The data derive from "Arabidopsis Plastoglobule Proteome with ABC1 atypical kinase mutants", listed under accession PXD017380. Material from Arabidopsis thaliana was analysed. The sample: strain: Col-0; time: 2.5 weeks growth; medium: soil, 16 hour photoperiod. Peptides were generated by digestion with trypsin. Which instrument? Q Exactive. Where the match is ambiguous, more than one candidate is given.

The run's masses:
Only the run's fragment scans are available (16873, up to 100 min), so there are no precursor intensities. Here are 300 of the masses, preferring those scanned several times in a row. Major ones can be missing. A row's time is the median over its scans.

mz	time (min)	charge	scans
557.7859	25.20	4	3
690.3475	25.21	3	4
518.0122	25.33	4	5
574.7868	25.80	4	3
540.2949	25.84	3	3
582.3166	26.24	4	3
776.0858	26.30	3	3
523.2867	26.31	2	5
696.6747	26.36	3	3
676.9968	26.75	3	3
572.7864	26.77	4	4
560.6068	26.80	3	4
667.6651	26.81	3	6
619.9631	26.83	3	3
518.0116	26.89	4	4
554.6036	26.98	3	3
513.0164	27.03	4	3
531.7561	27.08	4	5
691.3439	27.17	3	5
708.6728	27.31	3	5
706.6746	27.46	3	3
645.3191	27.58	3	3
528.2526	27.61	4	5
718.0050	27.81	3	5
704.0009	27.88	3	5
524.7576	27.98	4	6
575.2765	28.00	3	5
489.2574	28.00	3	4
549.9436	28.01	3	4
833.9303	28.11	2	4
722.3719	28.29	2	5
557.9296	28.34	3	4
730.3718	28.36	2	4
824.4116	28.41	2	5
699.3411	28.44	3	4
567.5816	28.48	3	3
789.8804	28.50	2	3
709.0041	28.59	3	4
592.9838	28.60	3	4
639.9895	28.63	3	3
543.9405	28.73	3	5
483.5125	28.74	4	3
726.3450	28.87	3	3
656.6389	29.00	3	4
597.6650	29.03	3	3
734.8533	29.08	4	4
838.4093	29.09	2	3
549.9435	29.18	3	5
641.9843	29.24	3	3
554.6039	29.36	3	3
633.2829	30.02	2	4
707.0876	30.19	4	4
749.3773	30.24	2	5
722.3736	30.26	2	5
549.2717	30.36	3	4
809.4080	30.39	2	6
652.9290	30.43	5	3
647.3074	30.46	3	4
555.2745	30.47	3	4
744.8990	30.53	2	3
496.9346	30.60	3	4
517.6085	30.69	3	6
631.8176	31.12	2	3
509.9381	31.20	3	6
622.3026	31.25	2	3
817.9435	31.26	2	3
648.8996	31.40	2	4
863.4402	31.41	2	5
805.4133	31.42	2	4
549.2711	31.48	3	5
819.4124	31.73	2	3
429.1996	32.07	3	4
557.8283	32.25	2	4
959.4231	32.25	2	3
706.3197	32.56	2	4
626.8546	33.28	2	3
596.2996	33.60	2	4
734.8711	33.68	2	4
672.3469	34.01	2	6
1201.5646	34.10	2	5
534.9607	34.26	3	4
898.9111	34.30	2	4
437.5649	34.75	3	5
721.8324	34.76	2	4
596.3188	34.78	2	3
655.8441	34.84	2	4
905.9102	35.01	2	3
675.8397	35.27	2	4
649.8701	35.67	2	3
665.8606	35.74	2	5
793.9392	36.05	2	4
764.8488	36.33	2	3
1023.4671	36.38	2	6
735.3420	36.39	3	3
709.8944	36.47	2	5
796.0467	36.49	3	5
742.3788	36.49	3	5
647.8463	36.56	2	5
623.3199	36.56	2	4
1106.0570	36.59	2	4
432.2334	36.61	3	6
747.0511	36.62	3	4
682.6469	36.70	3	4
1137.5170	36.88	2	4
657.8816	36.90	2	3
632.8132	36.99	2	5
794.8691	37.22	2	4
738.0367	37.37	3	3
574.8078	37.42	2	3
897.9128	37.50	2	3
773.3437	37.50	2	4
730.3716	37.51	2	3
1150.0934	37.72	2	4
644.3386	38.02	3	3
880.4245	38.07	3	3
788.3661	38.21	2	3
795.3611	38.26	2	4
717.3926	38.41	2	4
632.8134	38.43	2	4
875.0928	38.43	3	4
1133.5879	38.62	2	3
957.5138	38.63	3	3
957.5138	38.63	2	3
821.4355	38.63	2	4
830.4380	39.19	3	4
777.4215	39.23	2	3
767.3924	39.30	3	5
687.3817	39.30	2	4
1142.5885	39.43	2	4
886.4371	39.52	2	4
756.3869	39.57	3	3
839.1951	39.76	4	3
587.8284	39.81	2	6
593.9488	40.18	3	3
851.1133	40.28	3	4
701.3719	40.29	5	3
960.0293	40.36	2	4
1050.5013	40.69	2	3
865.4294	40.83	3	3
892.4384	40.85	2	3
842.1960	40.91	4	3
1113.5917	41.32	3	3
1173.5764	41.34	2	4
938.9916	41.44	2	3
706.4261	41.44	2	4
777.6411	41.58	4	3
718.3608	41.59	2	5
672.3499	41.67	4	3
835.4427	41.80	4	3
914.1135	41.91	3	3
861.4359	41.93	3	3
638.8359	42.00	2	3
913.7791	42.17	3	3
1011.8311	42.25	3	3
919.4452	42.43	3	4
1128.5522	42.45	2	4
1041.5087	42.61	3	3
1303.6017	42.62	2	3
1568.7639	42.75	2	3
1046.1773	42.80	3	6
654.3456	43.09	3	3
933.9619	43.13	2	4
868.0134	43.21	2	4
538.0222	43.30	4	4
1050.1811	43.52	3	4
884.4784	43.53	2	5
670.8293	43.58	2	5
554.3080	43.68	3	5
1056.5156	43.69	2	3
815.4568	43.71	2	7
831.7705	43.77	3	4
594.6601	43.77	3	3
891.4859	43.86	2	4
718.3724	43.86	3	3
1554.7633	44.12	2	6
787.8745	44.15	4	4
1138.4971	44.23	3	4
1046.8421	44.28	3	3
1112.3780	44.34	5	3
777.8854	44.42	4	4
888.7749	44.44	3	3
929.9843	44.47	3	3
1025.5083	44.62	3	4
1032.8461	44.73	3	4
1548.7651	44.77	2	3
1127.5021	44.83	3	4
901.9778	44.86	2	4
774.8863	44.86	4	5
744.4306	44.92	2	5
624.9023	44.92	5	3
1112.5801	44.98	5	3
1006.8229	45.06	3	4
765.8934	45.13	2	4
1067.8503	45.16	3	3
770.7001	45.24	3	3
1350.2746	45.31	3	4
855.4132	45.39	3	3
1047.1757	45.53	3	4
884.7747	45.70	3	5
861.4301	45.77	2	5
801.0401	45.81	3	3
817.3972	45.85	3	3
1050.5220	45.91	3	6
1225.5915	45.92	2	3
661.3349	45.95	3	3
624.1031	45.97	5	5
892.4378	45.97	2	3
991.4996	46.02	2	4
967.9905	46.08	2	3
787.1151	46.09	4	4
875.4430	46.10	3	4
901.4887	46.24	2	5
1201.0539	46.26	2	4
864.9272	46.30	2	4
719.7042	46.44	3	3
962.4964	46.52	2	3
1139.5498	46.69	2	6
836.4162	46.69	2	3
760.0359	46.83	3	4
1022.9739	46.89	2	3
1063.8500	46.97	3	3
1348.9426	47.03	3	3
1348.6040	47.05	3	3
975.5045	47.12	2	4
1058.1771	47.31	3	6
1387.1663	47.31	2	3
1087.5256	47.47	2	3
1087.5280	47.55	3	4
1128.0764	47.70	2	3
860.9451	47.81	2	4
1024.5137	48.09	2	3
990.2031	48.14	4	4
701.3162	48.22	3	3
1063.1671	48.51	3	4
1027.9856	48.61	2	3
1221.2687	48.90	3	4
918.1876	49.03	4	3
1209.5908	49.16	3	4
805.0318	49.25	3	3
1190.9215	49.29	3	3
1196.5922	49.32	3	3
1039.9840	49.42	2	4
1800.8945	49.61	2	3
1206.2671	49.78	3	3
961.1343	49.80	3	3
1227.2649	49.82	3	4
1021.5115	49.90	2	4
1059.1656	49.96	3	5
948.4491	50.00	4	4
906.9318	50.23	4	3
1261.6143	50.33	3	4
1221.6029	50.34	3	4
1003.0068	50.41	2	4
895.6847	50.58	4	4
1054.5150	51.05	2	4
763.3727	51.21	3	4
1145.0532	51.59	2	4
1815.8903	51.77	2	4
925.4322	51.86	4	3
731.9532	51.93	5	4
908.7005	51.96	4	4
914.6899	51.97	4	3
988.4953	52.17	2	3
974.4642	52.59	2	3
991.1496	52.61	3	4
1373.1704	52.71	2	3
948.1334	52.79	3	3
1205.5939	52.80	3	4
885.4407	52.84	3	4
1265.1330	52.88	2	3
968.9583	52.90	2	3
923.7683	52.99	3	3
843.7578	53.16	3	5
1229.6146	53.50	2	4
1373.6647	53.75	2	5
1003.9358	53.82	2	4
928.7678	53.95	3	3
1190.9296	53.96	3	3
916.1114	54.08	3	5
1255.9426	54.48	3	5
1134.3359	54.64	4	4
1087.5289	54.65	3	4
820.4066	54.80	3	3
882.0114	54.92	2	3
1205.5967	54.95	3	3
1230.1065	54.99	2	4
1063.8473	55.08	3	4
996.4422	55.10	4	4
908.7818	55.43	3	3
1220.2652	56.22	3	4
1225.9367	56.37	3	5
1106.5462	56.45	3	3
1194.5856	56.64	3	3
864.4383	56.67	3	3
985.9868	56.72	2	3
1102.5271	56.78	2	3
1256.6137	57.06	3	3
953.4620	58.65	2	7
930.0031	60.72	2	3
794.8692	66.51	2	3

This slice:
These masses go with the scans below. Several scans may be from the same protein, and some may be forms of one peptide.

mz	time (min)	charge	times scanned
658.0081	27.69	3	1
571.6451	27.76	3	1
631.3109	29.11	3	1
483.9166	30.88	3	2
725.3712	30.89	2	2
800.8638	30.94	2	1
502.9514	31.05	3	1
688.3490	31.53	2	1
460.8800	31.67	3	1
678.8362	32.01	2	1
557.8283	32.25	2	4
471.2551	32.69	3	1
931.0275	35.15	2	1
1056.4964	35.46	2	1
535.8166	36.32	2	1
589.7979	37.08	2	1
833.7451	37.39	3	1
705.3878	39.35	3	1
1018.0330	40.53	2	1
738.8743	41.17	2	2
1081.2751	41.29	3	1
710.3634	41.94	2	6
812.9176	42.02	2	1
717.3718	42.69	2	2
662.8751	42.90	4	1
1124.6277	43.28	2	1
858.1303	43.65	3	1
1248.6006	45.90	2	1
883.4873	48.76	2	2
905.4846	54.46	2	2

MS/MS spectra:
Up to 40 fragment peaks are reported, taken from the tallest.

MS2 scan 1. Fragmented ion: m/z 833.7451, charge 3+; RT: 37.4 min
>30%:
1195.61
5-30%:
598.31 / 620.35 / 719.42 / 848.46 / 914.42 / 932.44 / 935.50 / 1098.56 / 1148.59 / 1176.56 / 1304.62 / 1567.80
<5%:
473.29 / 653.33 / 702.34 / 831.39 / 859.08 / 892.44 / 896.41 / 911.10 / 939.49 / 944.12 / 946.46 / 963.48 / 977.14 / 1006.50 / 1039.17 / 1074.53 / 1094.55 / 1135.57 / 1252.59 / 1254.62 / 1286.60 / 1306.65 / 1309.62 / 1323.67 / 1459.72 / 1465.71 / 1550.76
Peak labels: [(473.29, "y4"), (598.31, "y10^2+"), (620.35, "y5"), (653.33, "y11-H2O^2+"), (719.42, "y6"), (831.39, "b8"), (848.46, "y7"), (914.42, "b9-H2O"), (932.44, "b9"), (935.50, "y8"), (1098.56, "y9"), (1176.56, "b11"), (1195.61, "y10"), (1286.60, "b12-H2O"), (1304.62, "b12"), (1306.65, "y11-NH3"), (1323.67, "y11"), (1550.76, "y13-NH3"), (1567.80, "y13")]
Ranking:
1. TEAADAK[+57.0215]STPFQPYSEVFGIQR (prob. 0.55)
2. TE[+57.0215]AADAKSTPFQPYSEVFGIQR (prob. 0.05)
3. something unlisted (prob. 0.40)
The fragments leave the site open.
Protein: Chlorophyll a-b binding protein CP29.1, chloroplastic (LHCB4.1, Q07473), if the peptide is right

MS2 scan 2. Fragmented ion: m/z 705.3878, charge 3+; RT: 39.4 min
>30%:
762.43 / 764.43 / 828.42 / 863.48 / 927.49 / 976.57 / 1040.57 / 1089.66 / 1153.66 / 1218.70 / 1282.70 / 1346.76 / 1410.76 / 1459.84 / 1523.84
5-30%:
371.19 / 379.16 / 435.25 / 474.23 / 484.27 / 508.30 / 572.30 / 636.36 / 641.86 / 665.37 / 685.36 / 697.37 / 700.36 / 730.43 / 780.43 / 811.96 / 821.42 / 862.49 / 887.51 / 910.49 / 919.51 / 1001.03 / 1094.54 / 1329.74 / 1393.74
Peak labels: [(371.19, "internal LQE"), (508.30, "y4-CH4SO"), (572.30, "y4"), (636.36, "y5-CH4SO"), (641.86, "y10^2+"), (697.37, "y11-NH3^2+"), (700.36, "y5"), (730.43, "y12-CH4SO^2+"), (762.43, "y12^2+"), (811.96, "y13^2+"), (828.42, "y6"), (862.49, "y14^2+"), (863.48, "y7-CH4SO"), (887.51, "y15-CH4SO^2+"), (919.51, "y15^2+"), (927.49, "y7"), (976.57, "y8-CH4SO"), (1001.03, "y16^2+"), (1040.57, "y8"), (1089.66, "y9-CH4SO"), (1153.66, "y9"), (1218.70, "y10-CH4SO"), (1282.70, "y10"), (1346.76, "y11-CH4SO"), (1393.74, "y11-NH3"), (1410.76, "y11"), (1459.84, "y12-CH4SO"), (1523.84, "y12")]
Ranking:
1. IYNTVLQELIVQQHLM[+15.9949]R (prob. 0.90)
2. IYNTVLQELIVQQH[+15.9949]LMR (prob. 0.05)
The fragments leave the site open.
Protein: Protein THYLAKOID FORMATION 1, chloroplastic (THF1, Q9SKT0)

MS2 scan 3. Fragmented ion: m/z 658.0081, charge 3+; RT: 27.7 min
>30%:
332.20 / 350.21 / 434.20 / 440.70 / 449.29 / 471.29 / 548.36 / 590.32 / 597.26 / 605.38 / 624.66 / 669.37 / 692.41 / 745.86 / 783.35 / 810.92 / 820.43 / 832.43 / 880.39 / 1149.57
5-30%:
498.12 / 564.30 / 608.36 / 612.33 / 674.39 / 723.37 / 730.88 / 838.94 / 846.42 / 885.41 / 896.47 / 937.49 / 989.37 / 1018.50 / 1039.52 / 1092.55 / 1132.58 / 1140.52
Peak labels: [(332.20, "b3-H2O"), (350.21, "b3"), (449.29, "b4"), (471.29, "y4"), (548.36, "b5"), (605.38, "b6"), (608.36, "y5"), (674.39, "b7-H2O"), (692.41, "b7"), (723.37, "y6"), (820.43, "y7"), (937.49, "b10"), (1018.50, "y9-NH3"), (1092.55, "y10"), (1149.57, "y11")]
Ranking:
1. HIVVVGSMGGTNPDHPLNK (prob. 0.99)
Protein: Uncharacterized protein At5g02240 (At5g02240, Q94EG6)

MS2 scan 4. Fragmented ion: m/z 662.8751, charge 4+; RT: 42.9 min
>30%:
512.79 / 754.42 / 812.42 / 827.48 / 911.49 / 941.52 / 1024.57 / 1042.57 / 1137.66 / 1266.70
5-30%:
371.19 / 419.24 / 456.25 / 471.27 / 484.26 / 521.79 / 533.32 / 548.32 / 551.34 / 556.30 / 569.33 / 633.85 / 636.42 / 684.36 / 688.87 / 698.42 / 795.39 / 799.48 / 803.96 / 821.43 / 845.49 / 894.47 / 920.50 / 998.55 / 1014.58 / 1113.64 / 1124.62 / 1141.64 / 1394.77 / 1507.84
Peak labels: [(371.19, "internal LQE"), (419.24, "y3"), (456.25, "y7^2+"), (471.27, "b8^2+"), (512.79, "y8^2+"), (521.79, "b9^2+"), (533.32, "b5-H2O"), (551.34, "b5"), (556.30, "y4"), (569.33, "y9^2+"), (633.85, "y10^2+"), (684.36, "y5"), (688.87, "y11-H2O^2+"), (754.42, "y12^2+"), (795.39, "y6-NH3"), (799.48, "a7"), (803.96, "y13^2+"), (812.42, "y6"), (827.48, "b7"), (845.49, "y14-H2O^2+"), (894.47, "y7-NH3"), (911.49, "y7"), (941.52, "b8"), (1014.58, "a9"), (1024.57, "y8"), (1042.57, "b9"), (1113.64, "a10"), (1124.62, "b10-NH3"), (1137.66, "y9"), (1141.64, "b10"), (1266.70, "y10"), (1394.77, "y11"), (1507.84, "y12")]
Ranking:
1. RPIPSIYNTVLQELIVQQHLMR (prob. 0.99)
Protein: Protein THYLAKOID FORMATION 1, chloroplastic (THF1, Q9SKT0)

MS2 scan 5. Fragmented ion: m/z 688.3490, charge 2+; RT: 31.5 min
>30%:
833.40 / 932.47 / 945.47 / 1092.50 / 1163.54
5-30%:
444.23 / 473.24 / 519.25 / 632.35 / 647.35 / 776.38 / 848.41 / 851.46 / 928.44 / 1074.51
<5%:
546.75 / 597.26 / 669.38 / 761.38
Peak labels: [(444.23, "b4"), (546.75, "y9^2+"), (647.35, "y5"), (776.38, "y6"), (833.40, "y7"), (932.47, "y8"), (1074.51, "y9-H2O"), (1092.50, "y9"), (1163.54, "y10")]
Ranking:
1. VIAC[+57.0215]VGETLEER (prob. 0.99)
Protein: Triosephosphate isomerase, cytosolic (CTIMC, P48491)

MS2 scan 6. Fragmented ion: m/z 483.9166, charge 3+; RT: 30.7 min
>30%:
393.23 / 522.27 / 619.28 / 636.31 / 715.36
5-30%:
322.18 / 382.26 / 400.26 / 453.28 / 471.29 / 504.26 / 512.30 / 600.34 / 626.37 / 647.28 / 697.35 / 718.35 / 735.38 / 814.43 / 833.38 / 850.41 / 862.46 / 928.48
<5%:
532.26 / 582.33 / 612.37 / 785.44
Peak labels: [(400.26, "b4"), (453.28, "b5-H2O"), (471.29, "b5"), (504.26, "y4-H2O"), (522.27, "y4"), (582.33, "b6-H2O"), (600.34, "b6"), (619.28, "y5-NH3"), (636.31, "y5"), (697.35, "b7-H2O"), (715.36, "b7"), (718.35, "y6-NH3"), (735.38, "y6"), (814.43, "b8"), (833.38, "y7-NH3"), (850.41, "y7"), (928.48, "b9")]
Ranking:
1. KGLTAEDVNEAFR (prob. 0.99)
Protein: Glyceraldehyde-3-phosphate dehydrogenase GAPB, chloroplastic (GAPB, P25857)

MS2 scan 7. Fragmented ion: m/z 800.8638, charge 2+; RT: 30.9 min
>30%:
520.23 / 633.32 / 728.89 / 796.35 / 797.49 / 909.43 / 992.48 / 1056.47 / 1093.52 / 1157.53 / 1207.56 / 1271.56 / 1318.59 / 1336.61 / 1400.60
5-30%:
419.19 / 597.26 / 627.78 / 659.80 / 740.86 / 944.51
Peak labels: [(419.19, "y3"), (520.23, "y4"), (627.78, "y10-NH3^2+"), (633.32, "y5"), (796.35, "y6"), (909.43, "y7"), (1056.47, "y8"), (1093.52, "y9-CH4SO"), (1157.53, "y9"), (1207.56, "y10-CH4SO"), (1271.56, "y10"), (1336.61, "y11-CH4SO"), (1400.60, "y11")]
Ranking:
1. TVENTM[+15.9949]LM[+31.9898]LTEDR (prob. 0.90)
Protein: Magnesium protoporphyrin IX methyltransferase, chloroplastic (CHLM, Q9SW18)

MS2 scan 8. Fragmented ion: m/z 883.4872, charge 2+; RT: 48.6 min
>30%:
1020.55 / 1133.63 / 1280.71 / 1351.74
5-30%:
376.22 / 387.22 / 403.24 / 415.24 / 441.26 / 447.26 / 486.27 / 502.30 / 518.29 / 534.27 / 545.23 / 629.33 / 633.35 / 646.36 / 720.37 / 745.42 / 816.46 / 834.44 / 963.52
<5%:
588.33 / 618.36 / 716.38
Peak labels: [(376.22, "y4"), (415.24, "b4"), (447.26, "y5"), (486.27, "b5"), (518.29, "y6"), (629.33, "y7-NH3"), (633.35, "b6"), (646.36, "y7"), (745.42, "y8"), (816.46, "y9"), (963.52, "y10"), (1020.55, "y11"), (1133.63, "y12"), (1280.71, "y13"), (1351.74, "y14")]
Ranking:
1. LAMVAFLGFAVQAAATGK (prob. 0.99)
Protein: Chlorophyll a-b binding protein CP29.1, chloroplastic (LHCB4.1, Q07473)

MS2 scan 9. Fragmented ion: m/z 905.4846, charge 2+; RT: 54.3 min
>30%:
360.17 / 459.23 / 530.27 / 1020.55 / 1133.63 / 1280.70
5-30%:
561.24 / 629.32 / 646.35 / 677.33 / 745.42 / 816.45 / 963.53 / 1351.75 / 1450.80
Compared with scan 8, this peptide measures about 43.99 Da heavier. Shared peaks include scan 8's y7, y8, y9, y10, y11, y12, y13 and y14. Moved by the same mass: that scan's b4 to 459.23, b5 to 530.27, b6 to 677.33.
Peak labels: [(459.23, "b4"), (530.27, "b5"), (629.32, "y7-NH3"), (646.35, "y7"), (677.33, "b6"), (745.42, "y8"), (816.45, "y9"), (963.53, "y10"), (1020.55, "y11"), (1133.63, "y12"), (1280.70, "y13"), (1351.75, "y14"), (1450.80, "y15")]
Ranking:
1. [+27.9949]-LAM[+15.9949]VAFLGFAVQAAATGK (prob. 0.90)
Protein: Chlorophyll a-b binding protein CP29.1, chloroplastic (LHCB4.1, Q07473)

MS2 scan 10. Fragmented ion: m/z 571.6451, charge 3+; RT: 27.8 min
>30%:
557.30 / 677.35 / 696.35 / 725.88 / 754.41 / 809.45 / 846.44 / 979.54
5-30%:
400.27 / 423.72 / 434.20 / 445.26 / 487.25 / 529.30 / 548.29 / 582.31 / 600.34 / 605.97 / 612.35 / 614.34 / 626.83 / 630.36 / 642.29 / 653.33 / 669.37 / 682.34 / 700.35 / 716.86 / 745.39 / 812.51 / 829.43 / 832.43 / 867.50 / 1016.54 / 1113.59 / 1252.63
Peak labels: [(400.27, "y3"), (423.72, "y7^2+"), (487.25, "b5"), (548.29, "y10-H2O^2+"), (557.30, "y10^2+"), (600.34, "b6"), (612.35, "y5-H2O"), (630.36, "y5"), (745.39, "y6"), (754.41, "b8"), (846.44, "y7"), (867.50, "b9"), (1016.54, "y9"), (1113.59, "y10")]
Ranking:
1. KGVSDLPGLTDTEKPR (prob. 0.99)
Protein: Small ribosomal subunit protein eS6y (RPS6B, P51430)

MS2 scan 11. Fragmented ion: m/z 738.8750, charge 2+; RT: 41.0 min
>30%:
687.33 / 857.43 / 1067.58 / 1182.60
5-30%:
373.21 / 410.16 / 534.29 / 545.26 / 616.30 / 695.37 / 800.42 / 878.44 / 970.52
Peak labels: [(373.21, "y3"), (534.29, "y10^2+"), (545.26, "y4"), (616.30, "y5"), (687.33, "y6"), (800.42, "y7"), (857.43, "y8"), (970.52, "y9"), (1067.58, "y10"), (1182.60, "y11")]
Ranking:
1. FFDPLGLAAD[+57.0215]PEK (prob. 0.65)
2. FFDPLGLAADPE[+57.0215]K (prob. 0.05)
3. something unlisted (prob. 0.30)
The fragments leave the site open.
Protein: Chlorophyll a-b binding protein CP29.1, chloroplastic (LHCB4.1, Q07473), if the peptide is right

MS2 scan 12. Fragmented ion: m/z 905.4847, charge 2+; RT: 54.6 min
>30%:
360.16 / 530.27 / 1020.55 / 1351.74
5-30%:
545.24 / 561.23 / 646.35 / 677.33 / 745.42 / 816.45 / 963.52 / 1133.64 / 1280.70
Same precursor as scan 9 and at about the same time. Recurring here: scan 9's y7, y8, y9, y10, y11, y12, y13 and y14.
Peak labels: [(360.16, "b3"), (530.27, "b5"), (646.35, "y7"), (677.33, "b6"), (745.42, "y8"), (816.45, "y9"), (963.52, "y10"), (1020.55, "y11"), (1133.64, "y12"), (1280.70, "y13"), (1351.74, "y14")]
Ranking:
1. [+27.9949]-LAM[+15.9949]VAFLGFAVQAAATGK (prob. 0.90)
Protein: Chlorophyll a-b binding protein CP29.1, chloroplastic (LHCB4.1, Q07473)

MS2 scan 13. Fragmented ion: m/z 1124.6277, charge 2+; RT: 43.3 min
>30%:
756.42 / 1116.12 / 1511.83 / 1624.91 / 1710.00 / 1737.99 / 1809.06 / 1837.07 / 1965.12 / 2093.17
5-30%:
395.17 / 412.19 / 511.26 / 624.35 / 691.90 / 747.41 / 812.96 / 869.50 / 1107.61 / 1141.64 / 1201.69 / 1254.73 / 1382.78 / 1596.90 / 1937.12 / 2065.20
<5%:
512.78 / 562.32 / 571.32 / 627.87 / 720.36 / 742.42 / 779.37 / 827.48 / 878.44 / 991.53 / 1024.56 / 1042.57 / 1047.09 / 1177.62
Against scan 4, the neutral mass is about 400.23 Da lighter. Shared peaks include scan 4's b7, b9 and b10. Moved by the same mass: that scan's y6 to 412.19 (y3 here), y7 to 511.26 (y4 here), y8 to 624.35 (y5 here), y12 to 1107.61 (y9 here).
Peak labels: [(395.17, "y3-NH3"), (412.19, "y3"), (511.26, "y4"), (512.78, "b9-H2O^2+"), (562.32, "b10-H2O^2+"), (571.32, "b10^2+"), (624.35, "y5"), (627.87, "b11^2+"), (691.90, "b12^2+"), (747.41, "b13-H2O^2+"), (756.42, "b13^2+"), (812.96, "b14^2+"), (827.48, "b7"), (869.50, "b15^2+"), (1024.56, "b9-H2O"), (1042.57, "b9"), (1047.09, "b18^2+"), (1107.61, "y9"), (1116.12, "prec-NH3^2+"), (1141.64, "b10"), (1254.73, "b11"), (1382.78, "b12"), (1511.83, "b13"), (1624.91, "b14"), (1710.00, "a15"), (1737.99, "b15"), (1809.06, "a16"), (1837.07, "b16"), (1937.12, "a17"), (1965.12, "b17"), (2093.17, "b18")]
Ranking:
1. RPIPSIYNTVLQELIVQQH (prob. 0.99)
Protein: Protein THYLAKOID FORMATION 1, chloroplastic (THF1, Q9SKT0)

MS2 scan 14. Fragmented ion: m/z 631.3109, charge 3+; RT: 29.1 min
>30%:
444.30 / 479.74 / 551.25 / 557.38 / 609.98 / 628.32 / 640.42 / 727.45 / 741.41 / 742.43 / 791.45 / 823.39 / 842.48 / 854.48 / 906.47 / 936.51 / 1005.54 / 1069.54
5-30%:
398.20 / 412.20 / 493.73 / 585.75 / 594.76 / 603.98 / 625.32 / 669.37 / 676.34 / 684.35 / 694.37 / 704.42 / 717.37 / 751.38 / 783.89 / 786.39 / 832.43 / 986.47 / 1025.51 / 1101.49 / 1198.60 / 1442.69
Peak labels: [(412.20, "b7^2+"), (444.30, "y4"), (493.73, "b8^2+"), (551.25, "b9^2+"), (557.38, "y5"), (585.75, "b10-H2O^2+"), (594.76, "b10^2+"), (609.98, "prec-CH4SO^3+"), (625.32, "prec-H2O^3+"), (640.42, "y6-CH4SO"), (676.34, "b6-H2O"), (694.37, "b6"), (704.42, "y6"), (791.45, "y7"), (823.39, "b7"), (842.48, "y8-CH4SO"), (906.47, "y8"), (986.47, "b8"), (1005.54, "y9-CH4SO"), (1069.54, "y9"), (1101.49, "b9"), (1198.60, "y10")]
Ranking:
1. HALKDEEYDSM[+15.9949]LGIVR (prob. 0.90)
Protein: Gamma carbonic anhydrase 1, mitochondrial (GAMMACA1, Q9FWR5)

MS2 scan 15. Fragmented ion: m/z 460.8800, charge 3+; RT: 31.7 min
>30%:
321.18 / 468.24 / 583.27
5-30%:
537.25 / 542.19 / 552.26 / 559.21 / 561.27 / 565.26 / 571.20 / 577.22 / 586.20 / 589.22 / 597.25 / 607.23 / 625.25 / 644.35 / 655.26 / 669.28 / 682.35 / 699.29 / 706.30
Peak labels: [(321.18, "y3"), (468.24, "y4"), (583.27, "y11^2+"), (589.22, "y5-H2O"), (607.23, "y5"), (706.30, "y6")]
Ranking:
1. SQTSASLVDFSSK plus an aluminium ion in place of three protons (+23.958 Da), site not determined (prob. 0.40)
2. something unlisted (prob. 0.60)
Protein: Protein THYLAKOID FORMATION 1, chloroplastic (THF1, Q9SKT0), if the peptide is right

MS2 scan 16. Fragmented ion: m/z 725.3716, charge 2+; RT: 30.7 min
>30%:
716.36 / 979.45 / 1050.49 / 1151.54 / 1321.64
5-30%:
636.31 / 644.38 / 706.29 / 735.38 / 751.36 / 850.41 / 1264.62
Same neutral mass as scan 6, in a different charge state and at about the same time. The peaks in common include scan 6's y5, y6 and y7.
Peak labels: [(636.31, "y5"), (716.36, "prec-H2O^2+"), (735.38, "y6"), (850.41, "y7"), (979.45, "y8"), (1050.49, "y9"), (1151.54, "y10"), (1264.62, "y11"), (1321.64, "y12")]
Ranking:
1. KGLTAEDVNEAFR (prob. 0.99)
Protein: Glyceraldehyde-3-phosphate dehydrogenase GAPB, chloroplastic (GAPB, P25857)

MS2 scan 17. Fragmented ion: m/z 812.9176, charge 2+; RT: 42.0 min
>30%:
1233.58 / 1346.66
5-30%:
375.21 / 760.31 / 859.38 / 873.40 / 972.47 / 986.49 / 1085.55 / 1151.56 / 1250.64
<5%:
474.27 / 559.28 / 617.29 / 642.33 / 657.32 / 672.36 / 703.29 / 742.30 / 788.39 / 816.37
Peak labels: [(474.27, "b4"), (617.29, "b12^2+"), (642.33, "b7-NH3"), (788.39, "b8"), (1151.56, "y11"), (1233.58, "b12"), (1250.64, "y12"), (1346.66, "b13")]
Ranking:
1. NFLVGGAEKDSDIIF (prob. 0.90)
Protein: V-type proton ATPase subunit D (VHA-D, Q9XGM1)

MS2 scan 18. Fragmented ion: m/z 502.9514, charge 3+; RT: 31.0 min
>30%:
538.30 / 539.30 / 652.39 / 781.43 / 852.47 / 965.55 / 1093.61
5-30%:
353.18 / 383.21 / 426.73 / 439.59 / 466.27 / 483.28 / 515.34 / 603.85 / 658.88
Peak labels: [(383.21, "y3"), (426.73, "y7^2+"), (483.28, "y8^2+"), (538.30, "y9-H2O^2+"), (539.30, "y4"), (603.85, "y10^2+"), (652.39, "y5"), (658.88, "y11-H2O^2+"), (781.43, "y6"), (852.47, "y7"), (965.55, "y8"), (1093.61, "y9")]
Ranking:
1. TAQLQLAEIK[+27.9949]HAR (prob. 0.90)
Protein: Chlorophyll a-b binding protein CP29.1, chloroplastic (LHCB4.1, Q07473)

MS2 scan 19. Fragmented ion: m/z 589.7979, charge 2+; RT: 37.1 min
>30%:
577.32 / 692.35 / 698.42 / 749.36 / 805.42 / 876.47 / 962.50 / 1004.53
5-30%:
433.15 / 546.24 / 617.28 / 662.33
Peak labels: [(546.24, "internal IDMW"), (577.32, "y4"), (692.35, "y5"), (805.42, "y6"), (876.47, "y7"), (1004.53, "y9")]
Ranking:
1. SSGAAIDMWIK (prob. 0.99)
Protein: ATP-dependent Clp protease proteolytic subunit-related protein 1, chloroplastic (CLPR1, Q9XJ35)

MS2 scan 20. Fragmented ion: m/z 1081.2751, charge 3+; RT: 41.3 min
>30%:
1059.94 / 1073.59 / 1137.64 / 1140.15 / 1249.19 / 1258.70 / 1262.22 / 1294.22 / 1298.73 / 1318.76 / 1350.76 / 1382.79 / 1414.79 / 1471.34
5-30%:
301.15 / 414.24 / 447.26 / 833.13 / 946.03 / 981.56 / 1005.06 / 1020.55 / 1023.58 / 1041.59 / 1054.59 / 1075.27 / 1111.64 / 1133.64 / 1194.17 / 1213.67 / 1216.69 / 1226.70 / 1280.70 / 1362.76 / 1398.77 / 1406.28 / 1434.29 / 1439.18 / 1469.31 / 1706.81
Compared with scan 12, the neutral mass is about 1431.85 Da heavier. The peaks in common include that scan's y11, y12 and y13.
Peak labels: [(301.15, "b3"), (414.24, "b4"), (447.26, "y5"), (946.03, "b17^2+"), (981.56, "b18^2+"), (1005.06, "y20^2+"), (1020.55, "y11"), (1041.59, "y21-CH4SO^2+"), (1059.94, "prec-CH4SO^3+"), (1073.59, "y21^2+"), (1075.27, "prec-H2O^3+"), (1111.64, "b20^2+"), (1133.64, "y12"), (1137.64, "y22^2+"), (1140.15, "b21^2+"), (1194.17, "y23^2+"), (1213.67, "b22^2+"), (1226.70, "y24-CH4SO^2+"), (1249.19, "b23^2+"), (1258.70, "y24^2+"), (1262.22, "y25-CH4SO^2+"), (1280.70, "y13"), (1294.22, "y25^2+"), (1298.73, "b24^2+"), (1318.76, "y26-CH4SO^2+"), (1350.76, "y26^2+"), (1362.76, "b25^2+"), (1382.79, "y27-CH4SO^2+"), (1406.28, "y27-NH3^2+"), (1414.79, "y27^2+"), (1469.31, "b28^2+"), (1471.34, "y28^2+")]
Ranking:
1. TAQLQLAEIKHARLAM[+15.9949]VAFLGFAVQAAATGK (prob. 0.99)
Protein: Chlorophyll a-b binding protein CP29.1, chloroplastic (LHCB4.1, Q07473)

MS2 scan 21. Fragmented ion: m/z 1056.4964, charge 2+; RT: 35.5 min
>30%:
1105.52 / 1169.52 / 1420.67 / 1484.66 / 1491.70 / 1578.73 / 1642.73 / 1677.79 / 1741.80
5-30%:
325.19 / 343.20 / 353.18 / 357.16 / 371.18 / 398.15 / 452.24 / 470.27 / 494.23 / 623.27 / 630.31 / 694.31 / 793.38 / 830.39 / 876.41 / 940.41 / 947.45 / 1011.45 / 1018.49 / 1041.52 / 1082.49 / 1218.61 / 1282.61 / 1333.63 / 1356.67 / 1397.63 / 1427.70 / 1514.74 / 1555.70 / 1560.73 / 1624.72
Peak labels: [(494.23, "y4"), (623.27, "y5"), (630.31, "y6-CH4SO"), (694.31, "y6"), (793.38, "y7"), (830.39, "b9"), (876.41, "y8-CH4SO"), (940.41, "y8"), (947.45, "y9-CH4SO"), (1011.45, "y9"), (1018.49, "y10-CH4SO"), (1082.49, "y10"), (1105.52, "y11-CH4SO"), (1169.52, "y11"), (1218.61, "y12-CH4SO"), (1282.61, "y12"), (1333.63, "y13-CH4SO"), (1397.63, "y13"), (1420.67, "y14-CH4SO"), (1484.66, "y14"), (1491.70, "y15-CH4SO"), (1555.70, "y15"), (1578.73, "y16-CH4SO"), (1624.72, "y16-H2O"), (1642.73, "y16"), (1677.79, "y17-CH4SO"), (1741.80, "y17")]
Ranking:
1. EGAIVSASDISAAM[+15.9949]VAEAEM[+15.9949]K (prob. 0.99)
Protein: Magnesium protoporphyrin IX methyltransferase, chloroplastic (CHLM, Q9SW18)

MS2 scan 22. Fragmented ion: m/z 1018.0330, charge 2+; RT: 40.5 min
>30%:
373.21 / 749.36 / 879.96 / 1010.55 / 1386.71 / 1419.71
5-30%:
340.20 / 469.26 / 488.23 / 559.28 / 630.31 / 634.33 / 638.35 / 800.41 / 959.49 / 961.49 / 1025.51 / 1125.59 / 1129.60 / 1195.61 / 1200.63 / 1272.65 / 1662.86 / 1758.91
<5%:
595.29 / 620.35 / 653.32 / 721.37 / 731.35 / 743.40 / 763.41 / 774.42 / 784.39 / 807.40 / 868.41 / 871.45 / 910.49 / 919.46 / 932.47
Peak labels: [(340.20, "internal PGGK"), (373.21, "y3"), (488.23, "y4"), (559.28, "y5"), (630.31, "y6"), (634.33, "internal PGGKFF"), (743.40, "y7"), (763.41, "b7"), (774.42, "b15^2+"), (800.41, "y8"), (871.45, "b17-H2O^2+"), (879.96, "y17^2+"), (910.49, "b8"), (961.49, "y18^2+"), (1010.55, "y10"), (1025.51, "b9"), (1125.59, "y11"), (1272.65, "y12"), (1419.71, "y13"), (1662.86, "b16"), (1758.91, "y17")]
Ranking:
1. LYPGGKFFDPLGLAADPEK (prob. 0.99)
Protein: Chlorophyll a-b binding protein CP29.1, chloroplastic (LHCB4.1, Q07473)

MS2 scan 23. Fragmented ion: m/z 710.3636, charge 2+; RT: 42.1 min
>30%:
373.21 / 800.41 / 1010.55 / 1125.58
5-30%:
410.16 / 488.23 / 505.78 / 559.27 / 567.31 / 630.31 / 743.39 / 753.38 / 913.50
Against scan 22, the neutral mass is about 615.34 Da lighter. Shared peaks include that scan's y3, y4, y5, y6, y7, y8, y10 and y11.
Peak labels: [(373.21, "y3"), (488.23, "y4"), (505.78, "y10^2+"), (559.27, "y5"), (630.31, "y6"), (743.39, "y7"), (800.41, "y8"), (913.50, "y9"), (1010.55, "y10"), (1125.58, "y11")]
Ranking:
1. FFDPLGLAADPEK (prob. 0.99)
Protein: Chlorophyll a-b binding protein CP29.1, chloroplastic (LHCB4.1, Q07473)

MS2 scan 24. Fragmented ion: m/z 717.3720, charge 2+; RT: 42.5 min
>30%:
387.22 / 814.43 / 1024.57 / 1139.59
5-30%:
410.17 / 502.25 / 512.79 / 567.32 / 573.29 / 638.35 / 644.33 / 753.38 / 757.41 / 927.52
Relative to scan 23, the neutral mass is about 14.02 Da heavier. Moved by the same mass: scan 23's y3 to 387.22, y4 to 502.25, y5 to 573.29, y6 to 644.33, y7 to 757.41.
Peak labels: [(387.22, "y3"), (502.25, "y4"), (512.79, "y10^2+"), (573.29, "y5"), (644.33, "y6"), (757.41, "y7"), (814.43, "y8"), (927.52, "y9"), (1024.57, "y10"), (1139.59, "y11")]
Ranking:
1. FFDPLGLAADPE[+14.0157]K (prob. 0.80)
2. something unlisted (prob. 0.20)
Protein: Chlorophyll a-b binding protein CP29.1, chloroplastic (LHCB4.1, Q07473), if the peptide is right

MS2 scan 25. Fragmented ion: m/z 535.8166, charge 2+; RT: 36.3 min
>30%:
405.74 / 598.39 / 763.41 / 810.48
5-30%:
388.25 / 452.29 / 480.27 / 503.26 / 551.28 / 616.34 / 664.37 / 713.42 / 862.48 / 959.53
Peak labels: [(388.25, "y3"), (405.74, "y7^2+"), (452.29, "internal PIQI"), (551.28, "internal PDPIQ"), (598.39, "y5"), (664.37, "internal PDPIQI"), (713.42, "y6"), (810.48, "y7")]
Ranking:
1. FLPDPIQIK (prob. 0.99)
Protein: Protein TIC 22, chloroplastic (TIC22, Q9SZB2)

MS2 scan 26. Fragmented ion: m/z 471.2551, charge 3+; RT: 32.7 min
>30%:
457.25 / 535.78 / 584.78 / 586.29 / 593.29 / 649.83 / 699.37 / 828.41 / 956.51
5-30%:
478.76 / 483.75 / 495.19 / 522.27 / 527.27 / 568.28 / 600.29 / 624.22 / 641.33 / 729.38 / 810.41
Peak labels: [(457.25, "y3"), (478.76, "y7^2+"), (527.27, "y8-NH3^2+"), (535.78, "y8^2+"), (568.28, "y4-H2O"), (584.78, "y9-NH3^2+"), (586.29, "y4"), (593.29, "y9^2+"), (641.33, "y10-NH3^2+"), (649.83, "y10^2+"), (699.37, "y5"), (810.41, "y6-H2O"), (828.41, "y6"), (956.51, "y7")]
Ranking:
1. ILDNKELEFYK (prob. 0.99)
Protein: Heme oxygenase 1, chloroplastic (HO1, O48782) (or a close relative)

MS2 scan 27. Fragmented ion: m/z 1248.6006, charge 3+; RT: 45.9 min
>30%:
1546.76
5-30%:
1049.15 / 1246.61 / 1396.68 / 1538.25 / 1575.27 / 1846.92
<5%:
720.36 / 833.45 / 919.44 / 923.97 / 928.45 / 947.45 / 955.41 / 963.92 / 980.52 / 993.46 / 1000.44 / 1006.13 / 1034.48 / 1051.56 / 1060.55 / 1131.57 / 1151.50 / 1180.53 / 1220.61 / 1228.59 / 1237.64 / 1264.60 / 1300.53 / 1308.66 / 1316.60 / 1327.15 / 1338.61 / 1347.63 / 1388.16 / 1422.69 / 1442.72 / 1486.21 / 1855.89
Peak labels: none
Ranking: unknown

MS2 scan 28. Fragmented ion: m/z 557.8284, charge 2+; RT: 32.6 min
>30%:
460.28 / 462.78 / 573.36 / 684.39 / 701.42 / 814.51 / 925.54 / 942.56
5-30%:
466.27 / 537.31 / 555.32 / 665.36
Compared with scan 18, this peptide measures about 392.19 Da lighter. Shifted by that mass: that scan's y7 to 460.28 (y4 here), y8 to 573.36 (y5 here), y9 to 701.42 (y6 here).
Peak labels: [(460.28, "y4"), (462.78, "y8-H2O^2+"), (573.36, "y5"), (684.39, "y6-NH3"), (701.42, "y6"), (814.51, "y7"), (925.54, "y8-NH3"), (942.56, "y8")]
Ranking:
1. TAQLQLAEIK (prob. 0.99)
Protein: Chlorophyll a-b binding protein CP29.1, chloroplastic (LHCB4.1, Q07473)

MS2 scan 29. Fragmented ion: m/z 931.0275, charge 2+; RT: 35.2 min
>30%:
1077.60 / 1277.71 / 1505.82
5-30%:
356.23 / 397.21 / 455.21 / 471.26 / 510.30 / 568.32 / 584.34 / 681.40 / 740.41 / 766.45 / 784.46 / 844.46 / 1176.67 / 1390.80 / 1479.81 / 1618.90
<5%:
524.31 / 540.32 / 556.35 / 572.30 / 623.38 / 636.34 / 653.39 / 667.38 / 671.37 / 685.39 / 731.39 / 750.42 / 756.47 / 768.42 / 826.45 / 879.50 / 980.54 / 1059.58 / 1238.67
Peak labels: [(356.23, "b3"), (397.21, "y3"), (471.26, "b4"), (510.30, "y4"), (556.35, "a5"), (584.34, "b5"), (623.38, "y5"), (667.38, "b6-H2O"), (685.39, "b6"), (766.45, "b7-H2O"), (784.46, "b7"), (879.50, "y8"), (980.54, "y9"), (1059.58, "y10-H2O"), (1077.60, "y10"), (1176.67, "y11"), (1238.67, "b12"), (1277.71, "y12"), (1390.80, "y13"), (1505.82, "y14"), (1618.90, "y15")]
Ranking:
1. NKIDITVPTGAQIIYSK (prob. 0.99)
Protein: 20 kDa chaperonin, chloroplastic (CPN20, O65282)

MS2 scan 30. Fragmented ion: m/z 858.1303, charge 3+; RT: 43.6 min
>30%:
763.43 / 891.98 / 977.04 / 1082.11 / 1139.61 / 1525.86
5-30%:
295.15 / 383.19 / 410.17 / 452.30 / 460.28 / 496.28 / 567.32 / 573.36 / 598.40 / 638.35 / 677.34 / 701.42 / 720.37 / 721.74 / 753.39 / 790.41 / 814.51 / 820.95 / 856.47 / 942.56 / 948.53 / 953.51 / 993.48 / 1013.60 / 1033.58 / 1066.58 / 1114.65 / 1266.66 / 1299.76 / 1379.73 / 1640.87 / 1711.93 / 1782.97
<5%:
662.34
Compared with scan 23, this peptide measures about 1152.66 Da heavier. Moved by the same mass, divided by the ion's charge: that scan's y3 to 1525.86 (y13 here), y4 to 1640.87 (y14 here), y5 to 1711.93 (y15 here), y6 to 1782.97 (y16 here), y10^2+ to 1082.11 (y20^2+ here).
Peak labels: [(295.15, "b2"), (410.17, "b3"), (460.28, "y4"), (573.36, "y5"), (677.34, "b6"), (701.42, "y6"), (721.74, "y20^3+"), (763.43, "y13^2+"), (790.41, "b7"), (814.51, "y7"), (820.95, "y14^2+"), (856.47, "y15^2+"), (891.98, "y16^2+"), (942.56, "y8"), (948.53, "y17^2+"), (977.04, "y18^2+"), (1013.60, "y9"), (1033.58, "y19^2+"), (1082.11, "y20^2+"), (1114.65, "y10"), (1139.61, "y21^2+"), (1299.76, "y11"), (1525.86, "y13"), (1640.87, "y14"), (1711.93, "y15"), (1782.97, "y16")]
Ranking:
1. FFDPLGLAADPEK[+57.0215]TAQLQLAEIK (prob. 0.90)
Protein: Chlorophyll a-b binding protein CP29.1, chloroplastic (LHCB4.1, Q07473)

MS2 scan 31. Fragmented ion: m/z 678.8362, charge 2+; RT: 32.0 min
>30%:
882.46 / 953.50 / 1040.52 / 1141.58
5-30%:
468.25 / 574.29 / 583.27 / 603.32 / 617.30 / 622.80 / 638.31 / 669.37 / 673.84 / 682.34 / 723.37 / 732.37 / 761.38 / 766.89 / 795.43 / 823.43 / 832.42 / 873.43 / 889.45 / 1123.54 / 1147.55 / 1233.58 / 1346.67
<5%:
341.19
Peak labels: [(583.27, "y5"), (682.34, "y6"), (795.43, "y7"), (882.46, "y8"), (953.50, "y9"), (1040.52, "y10"), (1141.58, "y11")]
Ranking:
1. SQTSASLVDFSSK (prob. 0.99)
Protein: Protein THYLAKOID FORMATION 1, chloroplastic (THF1, Q9SKT0)

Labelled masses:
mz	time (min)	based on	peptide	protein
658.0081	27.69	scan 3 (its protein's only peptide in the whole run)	HIVVVGSMGGTNPDHPLNK	At5g02240 (rests on one peptide)
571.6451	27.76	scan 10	KGVSDLPGLTDTEKPR	RPS6B
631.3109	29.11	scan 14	HALKDEEYDSM[+15.9949]LGIVR	GAMMACA1
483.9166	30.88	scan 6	KGLTAEDVNEAFR	GAPB
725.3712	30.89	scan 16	KGLTAEDVNEAFR	GAPB
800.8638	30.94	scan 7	TVENTM[+15.9949]LM[+31.9898]LTEDR	CHLM
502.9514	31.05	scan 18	TAQLQLAEIK[+27.9949]HAR	LHCB4.1
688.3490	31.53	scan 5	VIAC[+57.0215]VGETLEER	CTIMC
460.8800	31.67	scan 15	SQTSASLVDFSSK + an aluminium ion in place of three protons (+23.958 Da) (site open) (only a guess)	THF1, if the peptide is right
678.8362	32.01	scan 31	SQTSASLVDFSSK	THF1
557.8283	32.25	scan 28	TAQLQLAEIK	LHCB4.1
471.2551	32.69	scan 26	ILDNKELEFYK	HO1 (or a close relative)
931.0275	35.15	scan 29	NKIDITVPTGAQIIYSK	CPN20
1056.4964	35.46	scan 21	EGAIVSASDISAAM[+15.9949]VAEAEM[+15.9949]K	CHLM
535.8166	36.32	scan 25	FLPDPIQIK	TIC22
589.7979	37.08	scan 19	SSGAAIDMWIK	CLPR1
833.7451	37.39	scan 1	TEAADAK[+57.0215]STPFQPYSEVFGIQR (uncertain)	LHCB4.1, if the peptide is right
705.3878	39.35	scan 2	IYNTVLQELIVQQHLM[+15.9949]R (site uncertain)	THF1
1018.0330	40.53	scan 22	LYPGGKFFDPLGLAADPEK	LHCB4.1
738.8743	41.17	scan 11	FFDPLGLAAD[+57.0215]PEK (uncertain)	LHCB4.1, if the peptide is right
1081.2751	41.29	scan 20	TAQLQLAEIKHARLAM[+15.9949]VAFLGFAVQAAATGK	LHCB4.1
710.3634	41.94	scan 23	FFDPLGLAADPEK	LHCB4.1
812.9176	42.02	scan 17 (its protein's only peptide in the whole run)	NFLVGGAEKDSDIIF	VHA-D (rests on one peptide)
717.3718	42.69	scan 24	FFDPLGLAADPE[+14.0157]K (uncertain)	LHCB4.1, if the peptide is right
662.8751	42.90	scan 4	RPIPSIYNTVLQELIVQQHLMR	THF1
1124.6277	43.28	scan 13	RPIPSIYNTVLQELIVQQH	THF1
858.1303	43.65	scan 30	FFDPLGLAADPEK[+57.0215]TAQLQLAEIK	LHCB4.1
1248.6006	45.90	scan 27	not assigned	-
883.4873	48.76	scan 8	LAMVAFLGFAVQAAATGK	LHCB4.1
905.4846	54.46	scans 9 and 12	[+27.9949]-LAM[+15.9949]VAFLGFAVQAAATGK	LHCB4.1

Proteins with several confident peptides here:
- Scans 2, 4, 13 and 31: 4 peptides of Protein THYLAKOID FORMATION 1, chloroplastic (THF1, Q9SKT0). These scans cover residues 80-101 and 164-176 of its 300 residues. Scan 15 may belong here too.
- Scans 7 and 21: 2 peptides of Magnesium protoporphyrin IX methyltransferase, chloroplastic (CHLM, Q9SW18). These scans cover residues 129-141 and 165-185 of its 312 residues.
- Scans 8, 9, 12, 18, 20, 22, 23, 28 and 30: 7 peptides of Chlorophyll a-b binding protein CP29.1, chloroplastic (LHCB4.1, Q07473). These scans cover residues 216-265 of its 290 residues. Scans 1, 11 and 24 may belong here too.